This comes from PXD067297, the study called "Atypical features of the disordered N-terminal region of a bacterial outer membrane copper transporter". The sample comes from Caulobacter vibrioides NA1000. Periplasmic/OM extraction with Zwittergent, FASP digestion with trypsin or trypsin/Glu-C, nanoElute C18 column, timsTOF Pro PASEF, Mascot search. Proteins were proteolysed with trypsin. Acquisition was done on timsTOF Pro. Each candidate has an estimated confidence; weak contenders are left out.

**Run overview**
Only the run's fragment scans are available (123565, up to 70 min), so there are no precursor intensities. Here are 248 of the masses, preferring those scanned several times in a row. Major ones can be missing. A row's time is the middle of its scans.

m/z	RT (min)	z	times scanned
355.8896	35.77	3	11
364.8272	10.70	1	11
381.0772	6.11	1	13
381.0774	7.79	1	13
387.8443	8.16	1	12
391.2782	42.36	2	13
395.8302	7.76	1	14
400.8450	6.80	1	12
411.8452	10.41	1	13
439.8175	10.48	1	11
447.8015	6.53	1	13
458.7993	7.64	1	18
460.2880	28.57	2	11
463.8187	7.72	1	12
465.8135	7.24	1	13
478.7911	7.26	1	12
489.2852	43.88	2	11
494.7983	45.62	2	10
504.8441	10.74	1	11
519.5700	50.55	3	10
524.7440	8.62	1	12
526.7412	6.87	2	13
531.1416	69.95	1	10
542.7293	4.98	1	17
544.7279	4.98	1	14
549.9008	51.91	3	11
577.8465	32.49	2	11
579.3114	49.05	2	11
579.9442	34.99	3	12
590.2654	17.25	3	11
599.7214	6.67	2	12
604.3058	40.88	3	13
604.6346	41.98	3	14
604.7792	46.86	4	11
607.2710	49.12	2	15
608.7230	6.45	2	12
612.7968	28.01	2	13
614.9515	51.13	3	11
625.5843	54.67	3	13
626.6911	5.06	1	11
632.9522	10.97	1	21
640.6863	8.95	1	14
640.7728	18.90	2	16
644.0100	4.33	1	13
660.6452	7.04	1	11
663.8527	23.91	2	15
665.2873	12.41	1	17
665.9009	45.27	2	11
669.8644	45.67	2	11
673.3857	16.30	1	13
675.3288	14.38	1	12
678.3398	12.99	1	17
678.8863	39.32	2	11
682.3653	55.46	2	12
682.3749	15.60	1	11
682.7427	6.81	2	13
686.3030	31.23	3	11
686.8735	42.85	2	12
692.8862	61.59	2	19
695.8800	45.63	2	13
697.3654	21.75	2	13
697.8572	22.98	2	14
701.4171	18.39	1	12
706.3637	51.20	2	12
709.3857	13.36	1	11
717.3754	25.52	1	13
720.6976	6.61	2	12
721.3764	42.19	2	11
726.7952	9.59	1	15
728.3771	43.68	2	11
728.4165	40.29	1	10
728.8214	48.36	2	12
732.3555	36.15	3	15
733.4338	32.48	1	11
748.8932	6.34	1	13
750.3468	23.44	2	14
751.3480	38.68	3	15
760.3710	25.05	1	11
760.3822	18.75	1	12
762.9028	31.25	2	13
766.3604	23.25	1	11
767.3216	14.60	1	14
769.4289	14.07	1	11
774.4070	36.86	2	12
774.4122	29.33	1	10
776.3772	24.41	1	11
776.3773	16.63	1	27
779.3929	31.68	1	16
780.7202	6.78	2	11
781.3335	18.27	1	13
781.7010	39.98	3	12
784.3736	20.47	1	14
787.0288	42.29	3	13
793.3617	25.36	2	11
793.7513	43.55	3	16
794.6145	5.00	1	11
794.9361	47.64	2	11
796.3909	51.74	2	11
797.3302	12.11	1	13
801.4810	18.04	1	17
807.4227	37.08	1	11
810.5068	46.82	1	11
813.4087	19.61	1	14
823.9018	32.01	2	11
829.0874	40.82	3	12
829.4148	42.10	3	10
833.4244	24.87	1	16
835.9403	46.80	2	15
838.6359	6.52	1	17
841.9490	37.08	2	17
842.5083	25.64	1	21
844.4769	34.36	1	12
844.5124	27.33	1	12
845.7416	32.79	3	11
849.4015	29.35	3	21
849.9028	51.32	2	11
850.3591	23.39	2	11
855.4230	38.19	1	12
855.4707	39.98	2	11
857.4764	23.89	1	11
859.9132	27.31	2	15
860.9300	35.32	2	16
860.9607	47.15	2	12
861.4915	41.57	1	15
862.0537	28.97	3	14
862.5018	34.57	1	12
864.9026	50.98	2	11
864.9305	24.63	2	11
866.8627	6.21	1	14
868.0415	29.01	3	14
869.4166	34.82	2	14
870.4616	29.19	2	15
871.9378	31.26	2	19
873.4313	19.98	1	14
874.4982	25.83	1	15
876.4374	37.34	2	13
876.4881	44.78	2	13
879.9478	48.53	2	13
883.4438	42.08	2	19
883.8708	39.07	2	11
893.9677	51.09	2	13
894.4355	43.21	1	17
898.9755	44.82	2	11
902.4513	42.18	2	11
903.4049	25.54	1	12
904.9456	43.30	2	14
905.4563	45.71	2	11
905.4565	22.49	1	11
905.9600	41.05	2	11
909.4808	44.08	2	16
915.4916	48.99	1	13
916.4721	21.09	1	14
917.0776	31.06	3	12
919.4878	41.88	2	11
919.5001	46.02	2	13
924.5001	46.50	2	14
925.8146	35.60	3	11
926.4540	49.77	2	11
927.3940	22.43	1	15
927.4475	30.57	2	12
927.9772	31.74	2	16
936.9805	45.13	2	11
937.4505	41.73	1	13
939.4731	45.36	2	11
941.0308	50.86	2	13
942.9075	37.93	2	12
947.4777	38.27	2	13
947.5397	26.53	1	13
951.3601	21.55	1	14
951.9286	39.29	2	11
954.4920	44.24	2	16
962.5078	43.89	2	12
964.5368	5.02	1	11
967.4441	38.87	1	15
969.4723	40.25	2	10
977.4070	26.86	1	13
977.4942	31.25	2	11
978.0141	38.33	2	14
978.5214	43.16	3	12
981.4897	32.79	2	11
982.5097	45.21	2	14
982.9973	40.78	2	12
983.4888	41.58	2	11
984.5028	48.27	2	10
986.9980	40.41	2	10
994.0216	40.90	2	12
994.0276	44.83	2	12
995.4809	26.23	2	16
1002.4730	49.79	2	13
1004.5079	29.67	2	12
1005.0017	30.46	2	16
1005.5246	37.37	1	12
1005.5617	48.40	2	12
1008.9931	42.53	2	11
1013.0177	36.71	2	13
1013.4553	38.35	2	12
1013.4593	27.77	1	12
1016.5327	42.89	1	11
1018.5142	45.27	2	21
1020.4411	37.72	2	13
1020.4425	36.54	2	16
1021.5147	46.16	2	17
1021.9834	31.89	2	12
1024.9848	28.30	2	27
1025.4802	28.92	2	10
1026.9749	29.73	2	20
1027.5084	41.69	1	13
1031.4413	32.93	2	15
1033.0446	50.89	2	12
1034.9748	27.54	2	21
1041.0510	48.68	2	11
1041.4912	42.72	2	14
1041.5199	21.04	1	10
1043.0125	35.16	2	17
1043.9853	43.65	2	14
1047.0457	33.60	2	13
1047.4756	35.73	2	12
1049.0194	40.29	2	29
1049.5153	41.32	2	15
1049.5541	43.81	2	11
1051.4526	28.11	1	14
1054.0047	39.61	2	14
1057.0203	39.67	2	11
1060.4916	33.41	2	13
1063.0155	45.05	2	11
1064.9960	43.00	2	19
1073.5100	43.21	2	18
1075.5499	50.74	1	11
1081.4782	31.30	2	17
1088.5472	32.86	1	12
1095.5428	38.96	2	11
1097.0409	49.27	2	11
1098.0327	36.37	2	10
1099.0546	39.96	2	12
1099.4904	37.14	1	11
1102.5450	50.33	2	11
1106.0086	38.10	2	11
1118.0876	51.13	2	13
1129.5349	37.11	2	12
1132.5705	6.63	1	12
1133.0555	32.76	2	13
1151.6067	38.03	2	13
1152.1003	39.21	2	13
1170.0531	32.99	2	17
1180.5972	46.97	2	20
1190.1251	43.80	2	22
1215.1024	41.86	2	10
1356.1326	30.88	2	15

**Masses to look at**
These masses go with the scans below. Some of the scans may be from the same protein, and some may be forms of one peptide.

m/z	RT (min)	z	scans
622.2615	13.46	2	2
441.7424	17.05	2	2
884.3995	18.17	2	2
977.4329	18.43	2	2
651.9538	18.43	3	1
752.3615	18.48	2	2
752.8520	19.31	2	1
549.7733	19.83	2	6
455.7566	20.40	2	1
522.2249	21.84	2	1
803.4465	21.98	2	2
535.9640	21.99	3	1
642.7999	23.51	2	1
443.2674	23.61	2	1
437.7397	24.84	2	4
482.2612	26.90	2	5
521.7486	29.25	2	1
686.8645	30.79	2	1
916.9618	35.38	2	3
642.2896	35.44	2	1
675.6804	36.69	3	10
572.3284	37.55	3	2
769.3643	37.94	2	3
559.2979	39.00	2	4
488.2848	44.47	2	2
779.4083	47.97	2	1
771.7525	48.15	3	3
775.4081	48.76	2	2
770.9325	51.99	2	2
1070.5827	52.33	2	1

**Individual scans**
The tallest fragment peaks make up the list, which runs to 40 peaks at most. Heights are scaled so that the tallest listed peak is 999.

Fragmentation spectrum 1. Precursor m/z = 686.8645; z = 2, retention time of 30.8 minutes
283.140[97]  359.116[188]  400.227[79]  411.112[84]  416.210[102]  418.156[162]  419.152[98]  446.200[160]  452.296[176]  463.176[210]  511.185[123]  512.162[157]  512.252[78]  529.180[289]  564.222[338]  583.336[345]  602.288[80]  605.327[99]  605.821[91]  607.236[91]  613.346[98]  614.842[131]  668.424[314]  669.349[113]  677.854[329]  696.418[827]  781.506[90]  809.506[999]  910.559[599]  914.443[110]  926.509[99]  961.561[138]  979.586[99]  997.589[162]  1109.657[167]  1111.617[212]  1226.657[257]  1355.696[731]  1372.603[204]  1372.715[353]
Fragment matches:
y(4) 463.176
y(5) +T 564.222
b(4) 452.296
b(5) +M 583.336
b(6) +I 696.418
b(7) +I 809.506
b(8) +T 910.559
b(9) +S 997.589
b(10) +N 1111.617
b(11)^2 +N 613.346
y(3)-NH3 359.116
b(9)-H2O 979.586
a(6) 668.424
a(7) 781.506
prec-H2O^2 677.854
prec 1372.715
internal-ITSN 416.210
Match: VRPVMIITSNNE [0.99]
Protein: ATP-dependent protease subunit (CCNA_01522, A0A0H3C7K1)

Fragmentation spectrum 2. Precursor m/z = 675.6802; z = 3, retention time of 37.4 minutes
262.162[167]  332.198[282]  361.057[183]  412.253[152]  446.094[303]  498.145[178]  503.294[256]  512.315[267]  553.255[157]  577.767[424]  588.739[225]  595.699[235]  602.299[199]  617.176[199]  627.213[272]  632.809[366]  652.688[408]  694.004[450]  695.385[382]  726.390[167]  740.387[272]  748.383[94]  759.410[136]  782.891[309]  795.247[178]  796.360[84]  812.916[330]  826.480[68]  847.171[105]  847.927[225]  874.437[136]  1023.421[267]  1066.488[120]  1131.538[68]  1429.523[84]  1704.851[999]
Fragment matches: nothing assigned
Match: no peptide assigned

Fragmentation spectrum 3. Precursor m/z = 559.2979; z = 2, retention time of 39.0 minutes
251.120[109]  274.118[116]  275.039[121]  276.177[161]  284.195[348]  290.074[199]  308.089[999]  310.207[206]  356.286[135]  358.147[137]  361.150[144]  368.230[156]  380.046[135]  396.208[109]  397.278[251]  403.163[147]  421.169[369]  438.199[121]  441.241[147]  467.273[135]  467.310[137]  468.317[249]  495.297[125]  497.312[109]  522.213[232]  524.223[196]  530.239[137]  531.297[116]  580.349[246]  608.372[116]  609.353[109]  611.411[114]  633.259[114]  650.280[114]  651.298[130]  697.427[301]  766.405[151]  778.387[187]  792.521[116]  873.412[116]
Fragment matches:
y(2) +C(cam)E 308.089
y(3) +L 421.169
y(4) +T 522.213
y(5) +Q 650.280
b(3) +LAV 284.195
b(4) +I 397.278
b(5) +A 468.317
b(7) +QT 697.427
y(2)-H2O 290.074
y(3)-H2O 403.163
y(5)-NH3 633.259
internal-LC(cam) 274.118
Match: LAVIAQTLC(cam)E [0.99]
Protein: Ribosomal RNA small subunit methyltransferase A (rsmA, Q9A7N5)

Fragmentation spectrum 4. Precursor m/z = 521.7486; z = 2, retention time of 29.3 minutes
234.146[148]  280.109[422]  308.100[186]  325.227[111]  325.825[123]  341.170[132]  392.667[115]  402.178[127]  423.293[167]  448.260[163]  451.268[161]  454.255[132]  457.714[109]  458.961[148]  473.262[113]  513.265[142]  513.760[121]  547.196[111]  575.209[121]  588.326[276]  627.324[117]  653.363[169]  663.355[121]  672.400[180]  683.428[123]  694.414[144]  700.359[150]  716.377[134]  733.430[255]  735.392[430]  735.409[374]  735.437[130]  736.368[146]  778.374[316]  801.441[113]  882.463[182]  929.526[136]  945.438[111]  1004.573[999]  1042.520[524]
Fragment matches:
y(3) +YIR 451.268
y(4) +H 588.326
y(5) +F 735.392
y(6) +F 882.463
a(2) 280.109
Match: C(cam)FFHYIR [0.98]
Protein: ATP-dependent protease subunit (CCNA_01522, A0A0H3C7K1)

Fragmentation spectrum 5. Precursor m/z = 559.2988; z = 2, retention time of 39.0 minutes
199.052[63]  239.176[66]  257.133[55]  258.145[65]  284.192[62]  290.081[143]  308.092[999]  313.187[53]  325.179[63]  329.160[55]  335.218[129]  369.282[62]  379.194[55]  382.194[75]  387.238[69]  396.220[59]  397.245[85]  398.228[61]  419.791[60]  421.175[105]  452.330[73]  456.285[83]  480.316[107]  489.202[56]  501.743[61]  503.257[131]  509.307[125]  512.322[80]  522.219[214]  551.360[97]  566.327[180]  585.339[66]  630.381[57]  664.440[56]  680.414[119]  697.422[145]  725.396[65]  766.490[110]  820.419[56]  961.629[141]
Same precursor as scan 3 and at about the same time. The peaks in common include that scan's b(3), b(7), y(2), y(3) and y(4).
Fragment matches:
y(2) +C(cam)E 308.092
y(3) +L 421.175
y(4) +T 522.219
b(3) +LAV 284.192
b(7) 697.422
y(2)-H2O 290.081
internal-IAQ 313.187
Match: LAVIAQTLC(cam)E [0.75]
Protein: Ribosomal RNA small subunit methyltransferase A (rsmA, Q9A7N5), if the peptide is right

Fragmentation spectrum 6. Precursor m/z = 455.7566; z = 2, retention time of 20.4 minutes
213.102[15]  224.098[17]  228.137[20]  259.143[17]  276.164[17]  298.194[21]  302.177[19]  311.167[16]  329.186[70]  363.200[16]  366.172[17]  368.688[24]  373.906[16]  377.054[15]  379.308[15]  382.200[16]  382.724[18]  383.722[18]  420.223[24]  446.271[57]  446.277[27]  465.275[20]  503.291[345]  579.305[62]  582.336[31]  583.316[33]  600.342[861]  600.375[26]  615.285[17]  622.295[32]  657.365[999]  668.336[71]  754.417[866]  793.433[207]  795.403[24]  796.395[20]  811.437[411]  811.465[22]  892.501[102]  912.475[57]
Fragment matches:
y(2) +TR 276.164
y(4) +GL 446.271
y(5) +G 503.291
y(6) +P 600.342
y(7) +G 657.365
y(7)^2 329.186
y(8) +P 754.417
y(9) +G 811.437
b(4) 311.167
y(6)-H2O 582.336
y(6)-NH3 583.316
y(9)-H2O 793.433
internal-PGPGG 366.172
Match: VGPGPGGLTR [0.99]
Protein: Ribosomal RNA small subunit methyltransferase A (rsmA, Q9A7N5)

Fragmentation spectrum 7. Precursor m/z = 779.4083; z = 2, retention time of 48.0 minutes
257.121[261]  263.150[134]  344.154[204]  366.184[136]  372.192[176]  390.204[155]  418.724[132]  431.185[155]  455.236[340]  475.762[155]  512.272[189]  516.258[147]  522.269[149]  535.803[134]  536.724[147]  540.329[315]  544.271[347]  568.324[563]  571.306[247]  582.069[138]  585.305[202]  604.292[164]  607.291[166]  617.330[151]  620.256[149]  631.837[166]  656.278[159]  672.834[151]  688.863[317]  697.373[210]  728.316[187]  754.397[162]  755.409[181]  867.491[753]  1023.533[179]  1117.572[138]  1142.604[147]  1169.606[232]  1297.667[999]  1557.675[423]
Fragment matches:
y(6) 604.292
b(4) 455.236
b(5) +I 568.324
b(6) +W 754.397
b(7) +L 867.491
b(11) 1169.606
b(11)^2 585.305
b(12) +Q 1297.667
b(9)-H2O 1023.533
b(9)-H2O^2 512.272
b(13)-NH3^2 697.373
a(5) 540.329
internal-SGAQ 344.154
Match: VFHAIWLSSGAQLE [0.99]
Protein: Anti-anti sigma factor/receiver protein PhyR (phyR, A0A0H3CBZ6)

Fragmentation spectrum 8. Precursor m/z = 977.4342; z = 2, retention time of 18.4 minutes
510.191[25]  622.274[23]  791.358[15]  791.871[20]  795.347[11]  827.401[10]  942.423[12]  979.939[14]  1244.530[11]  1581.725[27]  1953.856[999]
Fragment matches:
y(8) 795.347
y(9) +F 942.423
y(12) +SSQ 1244.530
y(15) +HLS 1581.725
y(15)^2 791.358
b(5) 510.191
Match: GEDAHLSSSQFSSGSQSSR [0.90]
Protein: Keratin, type I cytoskeletal 14 (KRT14, P02533, Homo sapiens) (or a close relative), a common contaminant

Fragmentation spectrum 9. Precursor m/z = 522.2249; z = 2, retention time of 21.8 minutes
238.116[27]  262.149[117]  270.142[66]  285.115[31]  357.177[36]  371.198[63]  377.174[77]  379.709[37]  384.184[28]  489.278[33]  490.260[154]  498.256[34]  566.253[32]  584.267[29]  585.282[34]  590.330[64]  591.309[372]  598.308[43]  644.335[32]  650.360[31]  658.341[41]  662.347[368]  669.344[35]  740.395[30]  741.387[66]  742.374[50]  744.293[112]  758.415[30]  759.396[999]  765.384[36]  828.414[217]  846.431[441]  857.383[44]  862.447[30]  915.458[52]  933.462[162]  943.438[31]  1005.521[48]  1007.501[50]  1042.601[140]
Fragment matches:
y(2) +HE 285.115
y(3) +V 384.184
y(5) +EA 584.267
y(6) +C(cam) 744.293
y(7) +L 857.383
y(5)-H2O 566.253
Match: ADLC(cam)EAVHE [0.90]
Protein: Integration host factor subunit alpha (ihfA, B8H546)

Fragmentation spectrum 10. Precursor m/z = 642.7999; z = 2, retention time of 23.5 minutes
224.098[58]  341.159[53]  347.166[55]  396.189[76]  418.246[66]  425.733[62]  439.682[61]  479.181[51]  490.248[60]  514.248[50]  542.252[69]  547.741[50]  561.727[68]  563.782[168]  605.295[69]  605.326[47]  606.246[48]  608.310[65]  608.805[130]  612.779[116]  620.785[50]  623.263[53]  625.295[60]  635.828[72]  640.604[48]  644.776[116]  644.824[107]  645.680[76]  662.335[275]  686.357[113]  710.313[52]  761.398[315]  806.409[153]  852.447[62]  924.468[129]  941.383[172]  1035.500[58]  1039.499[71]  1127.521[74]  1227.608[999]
Fragment matches:
y(4) 490.248
y(6) +AT 662.335
y(7) +V 761.398
y(8) +Y 924.468
y(9) +D 1039.499
b(6) 623.263
y(11)-H2O^2 605.295
Match: GTSDYVATDDLK [0.90]
Protein: ATP-dependent protease subunit (CCNA_01522, A0A0H3C7K1)

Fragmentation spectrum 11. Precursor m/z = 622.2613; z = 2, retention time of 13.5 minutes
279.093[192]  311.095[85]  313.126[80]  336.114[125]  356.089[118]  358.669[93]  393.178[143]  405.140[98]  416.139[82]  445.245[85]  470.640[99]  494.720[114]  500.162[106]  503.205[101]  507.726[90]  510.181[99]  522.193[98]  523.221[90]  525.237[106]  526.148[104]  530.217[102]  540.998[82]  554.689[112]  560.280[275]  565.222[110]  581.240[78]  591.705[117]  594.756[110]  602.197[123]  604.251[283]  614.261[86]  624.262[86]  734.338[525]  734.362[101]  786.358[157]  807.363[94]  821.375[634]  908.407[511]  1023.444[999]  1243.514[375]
Fragment matches:
y(4) 445.245
y(5) +D 560.280
y(7) +SS 734.338
y(8) +S 821.375
y(9) +S 908.407
y(10) +D 1023.444
b(3) +GYD 336.114
b(5) +SS 510.181
y(7)-H2O^2 358.669
b(4)-H2O 405.140
prec 1243.514
Match: GYDSSSSDGNVR [0.99]
Protein: Glycosyltransferase family 1 protein (CCNA_03922, A0A0H3J1H3)

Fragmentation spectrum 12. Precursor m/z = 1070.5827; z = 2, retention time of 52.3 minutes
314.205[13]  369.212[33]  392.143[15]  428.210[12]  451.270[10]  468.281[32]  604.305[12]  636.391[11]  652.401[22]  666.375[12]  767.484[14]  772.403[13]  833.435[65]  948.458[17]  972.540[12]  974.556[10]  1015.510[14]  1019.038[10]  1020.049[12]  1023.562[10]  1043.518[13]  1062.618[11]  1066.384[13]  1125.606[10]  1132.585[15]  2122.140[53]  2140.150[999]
Fragment matches:
y(9) 833.435
y(10) +D 948.458
y(12) +LA 1132.585
y(21)^2 1020.049
b(4) 369.212
b(5) +V 468.281
b(7) +LA 652.401
prec 2140.150
Match: TPGLVLADIQLADGSSGIDAVK [0.90]
Protein: Anti-anti sigma factor/receiver protein PhyR (phyR, A0A0H3CBZ6)

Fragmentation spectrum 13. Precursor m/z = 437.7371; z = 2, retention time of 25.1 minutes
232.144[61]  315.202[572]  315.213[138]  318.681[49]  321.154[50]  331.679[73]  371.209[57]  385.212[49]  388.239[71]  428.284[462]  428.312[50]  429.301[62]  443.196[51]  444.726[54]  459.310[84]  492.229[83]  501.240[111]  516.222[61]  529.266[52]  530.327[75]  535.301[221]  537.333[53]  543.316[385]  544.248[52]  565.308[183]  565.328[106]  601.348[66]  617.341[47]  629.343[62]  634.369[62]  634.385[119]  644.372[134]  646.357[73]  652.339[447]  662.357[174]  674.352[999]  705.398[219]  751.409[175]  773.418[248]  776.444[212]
Fragment matches:
y(3) +PAK 315.202
y(4) +L 428.284
y(5) +D 543.316
y(6) +M 674.352
y(7) +V 773.418
Match: TVMDLPAK [0.99]
Protein: Ribosomal RNA small subunit methyltransferase A (rsmA, Q9A7N5)
Looks chimeric with: VAAVFVNR, charge 2, m/z 438.26; its peaks: y(4) 535.301, y(5) 634.369, y(6) 705.398, y(7) 776.444

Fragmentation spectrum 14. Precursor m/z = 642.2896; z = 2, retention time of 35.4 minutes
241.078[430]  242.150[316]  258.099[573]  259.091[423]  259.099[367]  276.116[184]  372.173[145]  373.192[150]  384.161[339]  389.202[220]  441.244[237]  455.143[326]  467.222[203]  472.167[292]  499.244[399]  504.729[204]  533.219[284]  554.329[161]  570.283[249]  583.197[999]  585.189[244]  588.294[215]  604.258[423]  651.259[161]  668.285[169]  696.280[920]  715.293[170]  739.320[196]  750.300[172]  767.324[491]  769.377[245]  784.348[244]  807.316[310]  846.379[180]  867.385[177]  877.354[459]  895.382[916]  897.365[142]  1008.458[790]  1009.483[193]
Fragment matches:
y(2) +QE 276.116
y(3) +I 389.202
y(5) +AQ 588.294
b(3) +YC(cam)M 455.143
b(4) +Q 583.197
b(5) +L 696.280
b(6) +A 767.324
b(7) +Q 895.382
b(8) +I 1008.458
y(2)-NH3 259.091
y(3)-NH3 372.173
y(4)-H2O 499.244
y(5)-H2O 570.283
b(6)-NH3 750.300
b(7)-H2O 877.354
a(5) 668.285
a(6) 739.320
a(7) 867.385
internal-QL 242.150
internal-QLAQ 441.244
internal-C(cam)MQL 533.219
Match: YC(cam)MQLAQIQE [0.99]
Protein: Keratin, type I cytoskeletal 14 (KRT14, P02533, Homo sapiens) (or a close relative), a common contaminant

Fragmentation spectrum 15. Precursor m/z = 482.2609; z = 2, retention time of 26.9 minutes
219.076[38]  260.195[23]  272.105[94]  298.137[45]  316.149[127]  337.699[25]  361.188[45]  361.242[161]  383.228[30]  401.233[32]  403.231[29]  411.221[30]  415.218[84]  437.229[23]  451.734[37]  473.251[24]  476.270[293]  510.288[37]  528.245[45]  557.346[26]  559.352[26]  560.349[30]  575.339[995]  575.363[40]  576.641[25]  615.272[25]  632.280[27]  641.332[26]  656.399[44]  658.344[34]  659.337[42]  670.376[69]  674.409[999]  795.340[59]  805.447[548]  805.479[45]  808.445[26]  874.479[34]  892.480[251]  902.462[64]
Fragment matches: nothing assigned
Match: no reliable match

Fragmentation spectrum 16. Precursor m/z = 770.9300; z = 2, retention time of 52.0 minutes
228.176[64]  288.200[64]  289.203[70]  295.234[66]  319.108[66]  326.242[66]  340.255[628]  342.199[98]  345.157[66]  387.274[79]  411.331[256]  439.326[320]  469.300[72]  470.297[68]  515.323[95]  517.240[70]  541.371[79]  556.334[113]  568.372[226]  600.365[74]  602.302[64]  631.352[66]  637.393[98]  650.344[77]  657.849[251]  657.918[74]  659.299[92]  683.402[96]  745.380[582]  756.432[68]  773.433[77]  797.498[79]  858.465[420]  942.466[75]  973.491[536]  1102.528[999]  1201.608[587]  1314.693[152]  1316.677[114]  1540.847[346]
Fragment matches:
y(2) +LR 288.200
y(3) +V 387.274
y(4) +Q 515.323
y(6) +DD 745.380
y(7) +I 858.465
y(8) +D 973.491
y(9) +E 1102.528
y(10) +V 1201.608
y(11) +L 1314.693
y(11)^2 657.849
b(3) +LLL 340.255
b(4) +V 439.326
b(5) +E 568.372
b(6) +D 683.402
a(4) 411.331
prec 1540.847
internal-LLV 326.242
internal-LVE 342.199
Match: LLLVEDIDDQVLR [0.99]
Protein: ATP-dependent protease subunit (CCNA_01522, A0A0H3C7K1)

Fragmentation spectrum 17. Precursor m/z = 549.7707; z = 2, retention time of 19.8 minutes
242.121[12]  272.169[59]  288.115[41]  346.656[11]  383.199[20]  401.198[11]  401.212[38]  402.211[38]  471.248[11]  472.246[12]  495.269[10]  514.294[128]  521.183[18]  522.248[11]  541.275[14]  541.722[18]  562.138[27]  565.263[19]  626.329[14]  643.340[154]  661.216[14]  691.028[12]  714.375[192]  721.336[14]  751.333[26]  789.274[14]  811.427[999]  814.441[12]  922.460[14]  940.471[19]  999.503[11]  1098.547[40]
Fragment matches:
y(2) +PR 272.169
y(3) +E 401.212
y(4) +I 514.294
y(5) +E 643.340
y(6) +A 714.375
y(7) +P 811.427
y(8) +E 940.471
b(3) +TGE 288.115
y(3)-H2O 383.199
y(8)-H2O 922.460
Match: TGEPAEIEPR [0.99]
Protein: Integration host factor subunit alpha (ihfA, B8H546)

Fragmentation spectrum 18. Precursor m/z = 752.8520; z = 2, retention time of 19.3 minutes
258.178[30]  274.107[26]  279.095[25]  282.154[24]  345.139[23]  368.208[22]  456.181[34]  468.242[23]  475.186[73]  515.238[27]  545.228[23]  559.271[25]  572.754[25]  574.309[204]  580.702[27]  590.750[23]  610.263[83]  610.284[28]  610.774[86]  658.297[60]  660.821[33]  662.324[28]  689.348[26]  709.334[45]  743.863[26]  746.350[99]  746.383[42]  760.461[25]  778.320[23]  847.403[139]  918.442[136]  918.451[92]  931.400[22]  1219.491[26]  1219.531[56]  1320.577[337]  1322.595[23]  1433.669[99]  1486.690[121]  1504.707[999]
Fragment matches:
y(4) 574.309
y(6) +GD 746.350
y(7) +T 847.403
y(8) +A 918.442
y(11) +GDQ(deam) 1219.531
y(11)^2 610.263
y(12) +T 1320.577
y(13) +L 1433.669
b(7) 658.297
b(10) +TGD 931.400
y(9)-H2O^2 515.238
y(10)-H2O^2 572.754
a(3) 258.178
prec 1504.707
internal-ATGD 345.139
Match: ALTGDQ(deam)ATGDHYVR [0.95]
Protein: Anti-anti sigma factor/receiver protein PhyR (phyR, A0A0H3CBZ6)

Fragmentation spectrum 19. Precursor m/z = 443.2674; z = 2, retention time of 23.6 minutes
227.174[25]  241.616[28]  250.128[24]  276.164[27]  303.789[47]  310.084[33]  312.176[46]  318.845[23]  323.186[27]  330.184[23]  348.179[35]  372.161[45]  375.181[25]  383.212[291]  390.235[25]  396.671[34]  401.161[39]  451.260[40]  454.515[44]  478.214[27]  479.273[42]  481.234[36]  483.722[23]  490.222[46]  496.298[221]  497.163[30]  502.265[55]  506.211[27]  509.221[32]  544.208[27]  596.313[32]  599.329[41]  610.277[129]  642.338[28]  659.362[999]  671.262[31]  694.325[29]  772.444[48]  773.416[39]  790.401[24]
Fragment matches:
y(2) +HR 312.176
y(3) +A 383.212
y(4) +L 496.298
y(5) +Y 659.362
y(5)^2 330.184
y(6) +I 772.444
b(2) +LI 227.174
b(3) +Y 390.235
y(4)-NH3 479.273
y(5)-NH3 642.338
Match: LIYLAHR [0.99]
Protein: Cell division ATP-binding protein FtsE (ftsE, A0A0H3CBQ9)

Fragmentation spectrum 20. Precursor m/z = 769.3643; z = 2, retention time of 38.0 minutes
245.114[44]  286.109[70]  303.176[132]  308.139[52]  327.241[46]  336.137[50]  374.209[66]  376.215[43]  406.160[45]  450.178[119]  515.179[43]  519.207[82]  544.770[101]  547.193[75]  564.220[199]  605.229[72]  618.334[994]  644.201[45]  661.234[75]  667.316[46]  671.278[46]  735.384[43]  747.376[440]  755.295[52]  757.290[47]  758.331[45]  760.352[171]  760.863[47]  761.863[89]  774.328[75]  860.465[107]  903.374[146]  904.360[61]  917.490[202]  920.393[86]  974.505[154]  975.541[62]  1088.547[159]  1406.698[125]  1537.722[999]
Fragment matches:
y(2) +QR 303.176
y(3) +A 374.209
y(5) +PF 618.334
y(6) +E 747.376
y(7) +L 860.465
y(8) +G 917.490
y(9) +G 974.505
y(10) +N 1088.547
y(10)^2 544.770
y(13) +GFN 1406.698
b(3) +MGF 336.137
b(4) +N 450.178
b(5) +N 564.220
b(9) 920.393
b(5)-NH3 547.193
b(7)-NH3 661.234
b(8)-NH3 774.328
b(9)-NH3 903.374
a(3) 308.139
prec-H2O^2 760.352
prec-NH3^2 760.863
prec 1537.722
Match: MGFNNGGLEPFAQR [0.99]
Protein: Dihydroorotate dehydrogenase (quinone) (CCNA_00562, A0A0H3C744)

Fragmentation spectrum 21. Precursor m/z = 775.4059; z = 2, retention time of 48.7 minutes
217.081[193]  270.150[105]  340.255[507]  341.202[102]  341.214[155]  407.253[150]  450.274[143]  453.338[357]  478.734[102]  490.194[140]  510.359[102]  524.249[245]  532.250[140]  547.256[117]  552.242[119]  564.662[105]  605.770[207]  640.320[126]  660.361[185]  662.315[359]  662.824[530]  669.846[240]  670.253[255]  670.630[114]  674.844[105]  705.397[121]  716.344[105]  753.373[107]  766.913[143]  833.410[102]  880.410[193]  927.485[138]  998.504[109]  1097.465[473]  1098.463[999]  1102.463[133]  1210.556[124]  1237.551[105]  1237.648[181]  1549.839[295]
Fragment matches:
y(4) 524.249
y(7) +EQV 880.410
y(9) +GC(cam) 1097.465
y(10) +L 1210.556
y(10)^2 605.770
y(11)^2 +L 662.315
b(3) +LLL 340.255
b(4) +L 453.338
b(5) +G 510.359
b(8) +C(cam)EQ 927.485
Match: LLLLGC(cam)EQVFSDR [0.99]
Protein: DNA integration/recombination/inversion protein (CCNA_03481, A0A0H3CF19)

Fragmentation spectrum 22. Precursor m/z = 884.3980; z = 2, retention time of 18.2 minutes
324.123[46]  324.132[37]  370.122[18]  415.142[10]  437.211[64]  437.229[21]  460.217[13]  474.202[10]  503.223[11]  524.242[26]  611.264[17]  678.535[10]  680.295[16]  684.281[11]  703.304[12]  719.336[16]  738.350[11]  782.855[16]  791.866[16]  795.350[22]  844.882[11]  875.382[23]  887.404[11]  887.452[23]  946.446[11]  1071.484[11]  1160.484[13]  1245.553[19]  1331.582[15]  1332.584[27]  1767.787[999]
Fragment matches:
y(8) 795.350
y(13) 1331.582
b(3) +DAH 324.132
b(4) +L 437.211
b(5) +S 524.242
b(6) +S 611.264
y(4)-NH3 460.217
y(15)-NH3^2 782.855
b(7)-H2O 680.295
prec-H2O^2 875.382
prec 1767.787
Match: DAHLSSSQFSSGSQSSR [0.90]
Protein: Keratin, type I cytoskeletal 14 (KRT14, P02533, Homo sapiens) (or a close relative), a common contaminant

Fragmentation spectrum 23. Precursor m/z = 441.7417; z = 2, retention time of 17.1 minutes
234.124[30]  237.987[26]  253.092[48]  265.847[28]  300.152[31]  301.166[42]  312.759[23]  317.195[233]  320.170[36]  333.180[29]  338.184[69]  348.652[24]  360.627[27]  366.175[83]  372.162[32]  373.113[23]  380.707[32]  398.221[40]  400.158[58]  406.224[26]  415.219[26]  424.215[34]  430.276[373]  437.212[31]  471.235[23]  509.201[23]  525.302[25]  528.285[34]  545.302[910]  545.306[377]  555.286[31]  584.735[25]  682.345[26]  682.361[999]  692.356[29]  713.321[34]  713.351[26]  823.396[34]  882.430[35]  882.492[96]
Fragment matches:
y(3) +AAR 317.195
y(4) +I 430.276
y(5) +D 545.302
y(6) +H 682.361
y(7)^2 +L 398.221
b(3) +SLH 338.184
y(5)-NH3 528.285
b(3)-H2O 320.170
internal-HD 253.092
internal-DIA 300.152
internal-LHD 366.175
internal-HDIA 437.212
Match: SLHDIAAR [0.99]
Protein: Dihydroorotate dehydrogenase (quinone) (CCNA_00562, A0A0H3C744)

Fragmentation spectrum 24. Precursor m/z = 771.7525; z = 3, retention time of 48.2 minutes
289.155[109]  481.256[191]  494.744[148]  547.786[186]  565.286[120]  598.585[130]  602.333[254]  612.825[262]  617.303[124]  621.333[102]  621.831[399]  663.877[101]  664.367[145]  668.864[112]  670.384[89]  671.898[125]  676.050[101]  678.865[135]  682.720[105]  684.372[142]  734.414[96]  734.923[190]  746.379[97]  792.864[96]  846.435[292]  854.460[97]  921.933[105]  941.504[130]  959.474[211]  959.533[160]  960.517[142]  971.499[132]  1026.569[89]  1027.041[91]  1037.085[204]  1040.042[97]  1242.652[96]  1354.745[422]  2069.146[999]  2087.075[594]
Fragment matches:
y(5) 617.303
y(7) +TK 846.435
y(8) +I 959.533
y(18) 2087.075
b(6) 670.384
b(10)^2 547.786
b(11)^2 +F 621.333
b(12) +L 1354.745
b(13)^2 +I 734.414
b(18) 2069.146
y(8)-H2O 941.504
b(11)-NH3^2 612.825
b(12)-H2O^2 668.864
b(18)-NH3^2 1026.569
Match: LLTGERPEPTFLITKPFQPE [0.90]
Protein: Anti-anti sigma factor/receiver protein PhyR (phyR, A0A0H3CBZ6)

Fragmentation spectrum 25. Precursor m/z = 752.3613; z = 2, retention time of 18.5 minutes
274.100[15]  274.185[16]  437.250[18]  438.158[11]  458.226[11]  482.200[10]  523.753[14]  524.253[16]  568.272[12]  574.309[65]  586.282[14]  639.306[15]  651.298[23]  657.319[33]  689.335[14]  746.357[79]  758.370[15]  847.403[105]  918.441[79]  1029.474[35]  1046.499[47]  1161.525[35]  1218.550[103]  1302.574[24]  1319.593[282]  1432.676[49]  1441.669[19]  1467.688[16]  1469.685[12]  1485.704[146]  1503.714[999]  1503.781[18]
Relative to scan 18, this peptide measures about 0.98 Da lighter. The peaks in common include that scan's y(4), y(6), y(7) and y(8). Shifted by that mass: scan 18's b(7) to 657.319, y(11) to 1218.550, y(12) to 1319.593, y(13) to 1432.676.
Fragment matches:
y(2) +VR 274.185
y(3) +Y 437.250
y(4) +H 574.309
y(5) +D 689.335
y(6) +G 746.357
y(7) +T 847.403
y(8) +A 918.441
y(9) +Q 1046.499
y(9)^2 523.753
y(10) +D 1161.525
y(11) +G 1218.550
y(12) +T 1319.593
y(13) +L 1432.676
b(5) 458.226
b(6) +Q 586.282
b(7) +A 657.319
b(8) +T 758.370
y(9)-NH3 1029.474
y(12)-NH3 1302.574
y(12)-H2O^2 651.298
b(6)-H2O 568.272
b(7)-H2O 639.306
prec 1503.714
y(9)^2 M+1 524.253
Match: ALTGDQATGDHYVR [0.99]
Protein: Anti-anti sigma factor/receiver protein PhyR (phyR, A0A0H3CBZ6)

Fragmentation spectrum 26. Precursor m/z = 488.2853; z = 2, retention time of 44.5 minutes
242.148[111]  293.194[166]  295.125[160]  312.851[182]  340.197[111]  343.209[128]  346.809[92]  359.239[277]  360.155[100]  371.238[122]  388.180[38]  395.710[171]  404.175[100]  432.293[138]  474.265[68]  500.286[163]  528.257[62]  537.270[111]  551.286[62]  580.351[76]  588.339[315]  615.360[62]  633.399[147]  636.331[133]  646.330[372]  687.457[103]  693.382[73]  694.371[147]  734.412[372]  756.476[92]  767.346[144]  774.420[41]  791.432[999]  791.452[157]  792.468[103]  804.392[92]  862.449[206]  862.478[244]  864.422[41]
Fragment matches:
y(3) +LAR 359.239
y(4) +D 474.265
y(6) +FL 734.412
y(7) +G 791.432
y(8) +A 862.478
b(3) +LAG 242.148
y(7)-NH3 774.420
Match: LAGFLDLAR [0.99]
Protein: Ribosomal RNA small subunit methyltransferase A (rsmA, Q9A7N5)

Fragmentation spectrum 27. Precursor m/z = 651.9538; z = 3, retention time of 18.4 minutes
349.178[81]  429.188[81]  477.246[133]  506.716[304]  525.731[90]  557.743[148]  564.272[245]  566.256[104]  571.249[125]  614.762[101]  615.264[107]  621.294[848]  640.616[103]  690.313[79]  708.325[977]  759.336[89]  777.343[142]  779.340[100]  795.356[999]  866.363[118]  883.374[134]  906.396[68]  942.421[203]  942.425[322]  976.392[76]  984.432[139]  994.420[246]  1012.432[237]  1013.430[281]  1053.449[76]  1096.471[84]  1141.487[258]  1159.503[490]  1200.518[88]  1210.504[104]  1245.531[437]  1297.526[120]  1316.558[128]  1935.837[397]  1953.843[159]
Fragment matches:
y(3) +SSR 349.178
y(4) +Q 477.246
y(5) +S 564.272
y(6) +G 621.294
y(7) +S 708.325
y(8) +S 795.356
y(9) +F 942.425
b(10) 1012.432
b(10)^2 506.716
b(11) +F 1159.503
y(7)-H2O 690.313
y(8)-H2O 777.343
y(10)-NH3 1053.449
b(9)-H2O 866.363
b(10)-H2O 994.420
b(11)-H2O 1141.487
b(11)-H2O^2 571.249
b(12)-H2O^2 614.762
a(10) 984.432
prec 1953.843
b(12)-H2O^2 M+1 615.264
b(10) M+1 1013.430
Match: GEDAHLSSSQFSSGSQSSR [0.90]
Protein: Keratin, type I cytoskeletal 14 (KRT14, P02533, Homo sapiens) (or a close relative), a common contaminant

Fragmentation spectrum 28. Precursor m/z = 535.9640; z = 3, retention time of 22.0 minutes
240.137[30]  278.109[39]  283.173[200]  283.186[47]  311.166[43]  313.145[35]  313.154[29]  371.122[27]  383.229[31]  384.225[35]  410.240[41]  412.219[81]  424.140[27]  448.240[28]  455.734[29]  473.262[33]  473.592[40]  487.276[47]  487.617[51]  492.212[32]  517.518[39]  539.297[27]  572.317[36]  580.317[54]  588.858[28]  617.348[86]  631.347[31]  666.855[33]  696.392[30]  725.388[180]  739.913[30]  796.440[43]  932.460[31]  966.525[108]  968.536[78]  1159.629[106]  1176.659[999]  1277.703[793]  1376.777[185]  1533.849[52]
Fragment matches:
y(6) 696.392
y(7)^2 +A 384.225
y(8)^2 +Q 448.240
y(9) +A 966.525
y(11) +PL 1176.659
y(12) +T 1277.703
y(13) +V 1376.777
y(11)-NH3 1159.629
y(11)-NH3^2 580.317
b(4)-H2O 311.166
b(5)-H2O 412.219
internal-TPLA 383.229
internal-PLAQ 410.240
Match: AGTVTPLAQAGNPRPR [0.90]
Protein: Dihydroorotate dehydrogenase (quinone) (CCNA_00562, A0A0H3C744)

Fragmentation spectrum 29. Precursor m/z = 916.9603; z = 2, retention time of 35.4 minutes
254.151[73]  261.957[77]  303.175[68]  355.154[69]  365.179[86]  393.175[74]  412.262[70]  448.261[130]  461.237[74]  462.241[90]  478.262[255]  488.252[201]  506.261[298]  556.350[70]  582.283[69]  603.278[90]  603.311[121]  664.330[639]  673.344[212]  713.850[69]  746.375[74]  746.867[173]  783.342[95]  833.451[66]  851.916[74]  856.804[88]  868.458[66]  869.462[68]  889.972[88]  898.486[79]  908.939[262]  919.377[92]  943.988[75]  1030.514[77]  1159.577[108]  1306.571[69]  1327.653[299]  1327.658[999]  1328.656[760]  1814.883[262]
Fragment matches:
y(2) +QR 303.175
y(5) +PC(cam)L 673.344
y(9) 1159.577
y(11) +PA 1327.658
y(11)^2 664.330
b(5) 506.261
b(6) +P 603.311
b(3)-H2O 254.151
b(5)-H2O 488.252
a(5) 478.262
internal-GTAY 393.175
y(11) M+1 1328.656
Match: IGTAYPAPFNQPC(cam)LQR [0.90]
Protein: Cupin type-2 domain-containing protein (CCNA_00276, A0A0H3C6E8)

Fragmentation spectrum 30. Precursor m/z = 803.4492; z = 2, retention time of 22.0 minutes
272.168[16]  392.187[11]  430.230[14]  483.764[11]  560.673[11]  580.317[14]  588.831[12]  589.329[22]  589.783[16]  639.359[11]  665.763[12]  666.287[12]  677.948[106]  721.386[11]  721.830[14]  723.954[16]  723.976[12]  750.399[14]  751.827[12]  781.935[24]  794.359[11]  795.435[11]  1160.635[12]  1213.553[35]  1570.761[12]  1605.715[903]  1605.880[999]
Fragment matches:
y(2) +PR 272.168
y(5) +NPR 639.359
y(9)^2 483.764
y(11)^2 +PL 588.831
b(5) 430.230
y(7)-NH3 750.399
y(11)-NH3^2 580.317
prec 1605.880
Match: AGTVTPLAQAGNPRPR [0.80]
Protein: Dihydroorotate dehydrogenase (quinone) (CCNA_00562, A0A0H3C744), if the peptide is right

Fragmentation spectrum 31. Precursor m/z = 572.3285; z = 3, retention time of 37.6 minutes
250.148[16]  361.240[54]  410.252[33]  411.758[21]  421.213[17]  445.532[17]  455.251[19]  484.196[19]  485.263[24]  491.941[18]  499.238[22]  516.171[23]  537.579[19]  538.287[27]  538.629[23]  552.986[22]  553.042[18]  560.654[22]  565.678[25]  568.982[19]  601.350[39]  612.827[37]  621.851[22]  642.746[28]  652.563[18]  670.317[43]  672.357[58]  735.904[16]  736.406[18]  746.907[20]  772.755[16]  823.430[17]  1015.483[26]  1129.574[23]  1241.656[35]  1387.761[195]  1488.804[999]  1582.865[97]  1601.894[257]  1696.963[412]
Fragment matches:
y(3) +ITK 361.240
y(7)^2 410.252
y(10)^2 +RPE 601.350
y(12) +GE 1387.761
y(13) +T 1488.804
y(14) +L 1601.894
b(11) 1241.656
y(13)-H2O^2 735.904
y(13)-H2O^2 M+1 736.406
Match: LLTGERPEPTFLITK [0.98]
Protein: Anti-anti sigma factor/receiver protein PhyR (phyR, A0A0H3CBZ6)

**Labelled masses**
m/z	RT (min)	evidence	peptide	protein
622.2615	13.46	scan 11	GYDSSSSDGNVR	Glycosyltransferase family 1 protein (A0A0H3J1H3)
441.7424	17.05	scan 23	SLHDIAAR	Dihydroorotate dehydrogenase (quinone) (A0A0H3C744)
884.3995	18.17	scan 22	DAHLSSSQFSSGSQSSR	KRT14 of Homo sapiens (or a close relative), a contaminant
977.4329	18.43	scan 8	GEDAHLSSSQFSSGSQSSR	KRT14 of Homo sapiens (or a close relative), a contaminant
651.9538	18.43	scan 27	GEDAHLSSSQFSSGSQSSR	KRT14 of Homo sapiens (or a close relative), a contaminant
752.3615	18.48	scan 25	ALTGDQATGDHYVR	phyR
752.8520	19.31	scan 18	ALTGDQ(deam)ATGDHYVR	phyR
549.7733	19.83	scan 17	TGEPAEIEPR	ihfA
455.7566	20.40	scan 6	VGPGPGGLTR	rsmA
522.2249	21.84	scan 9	ADLC(cam)EAVHE	ihfA
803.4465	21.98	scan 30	AGTVTPLAQAGNPRPR (uncertain)	Dihydroorotate dehydrogenase (quinone) (A0A0H3C744), if the peptide is right
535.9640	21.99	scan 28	AGTVTPLAQAGNPRPR	Dihydroorotate dehydrogenase (quinone) (A0A0H3C744)
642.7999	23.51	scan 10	GTSDYVATDDLK	ATP-dependent protease subunit (A0A0H3C7K1)
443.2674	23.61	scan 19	LIYLAHR	ftsE
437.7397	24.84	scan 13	TVMDLPAK	rsmA
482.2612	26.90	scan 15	unknown	-
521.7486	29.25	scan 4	C(cam)FFHYIR	ATP-dependent protease subunit (A0A0H3C7K1)
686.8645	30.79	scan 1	VRPVMIITSNNE	ATP-dependent protease subunit (A0A0H3C7K1)
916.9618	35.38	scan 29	IGTAYPAPFNQPC(cam)LQR	Cupin type-2 domain-containing protein (A0A0H3C6E8)
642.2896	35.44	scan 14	YC(cam)MQLAQIQE	KRT14 of Homo sapiens (or a close relative), a contaminant
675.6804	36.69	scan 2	unknown	-
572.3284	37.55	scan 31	LLTGERPEPTFLITK	phyR
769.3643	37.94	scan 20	MGFNNGGLEPFAQR	Dihydroorotate dehydrogenase (quinone) (A0A0H3C744)
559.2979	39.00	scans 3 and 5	LAVIAQTLC(cam)E	rsmA
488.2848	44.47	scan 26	LAGFLDLAR	rsmA
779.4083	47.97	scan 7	VFHAIWLSSGAQLE	phyR
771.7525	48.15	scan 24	LLTGERPEPTFLITKPFQPE	phyR
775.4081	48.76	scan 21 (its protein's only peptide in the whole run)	LLLLGC(cam)EQVFSDR	DNA integration/recombination/inversion protein (A0A0H3CF19) (rests on one peptide)
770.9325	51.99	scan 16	LLLVEDIDDQVLR	ATP-dependent protease subunit (A0A0H3C7K1)
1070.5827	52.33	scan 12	TPGLVLADIQLADGSSGIDAVK	phyR

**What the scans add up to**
- Scans 1, 4, 10 and 16: 4 peptides of ATP-dependent protease subunit (CCNA_01522, A0A0H3C7K1). These scans cover residues 7-18, 152-163, 174-180 and 234-246 of its 289 residues.
- Scans 3, 6, 13 and 26: 4 peptides of Ribosomal RNA small subunit methyltransferase A (rsmA, Q9A7N5). These scans cover residues 35-44, 149-158, 161-168 and 242-250 of its 258 residues. Scan 5 may belong here too.
- Scans 7, 12, 18, 24, 25 and 31: 5 peptides of Anti-anti sigma factor/receiver protein PhyR (phyR, A0A0H3CBZ6). These scans cover residues 20-33, 59-72, 185-206 and 226-245 of its 266 residues.
- Scans 8, 14, 22 and 27: 3 peptides of Keratin, type I cytoskeletal 14 (KRT14, P02533, Homo sapiens), a common contaminant. These scans cover residues 366-375 and 421-439 of its 472 residues.
- Scans 9 and 17: 2 peptides of Integration host factor subunit alpha (ihfA, B8H546). These scans cover residues 9-17 and 70-79 of its 100 residues.
- Scans 20, 23 and 28: 3 peptides of Dihydroorotate dehydrogenase (quinone) (CCNA_00562, A0A0H3C744). These scans cover residues 2-9, 82-97 and 111-124 of its 352 residues. Scan 30 may belong here too.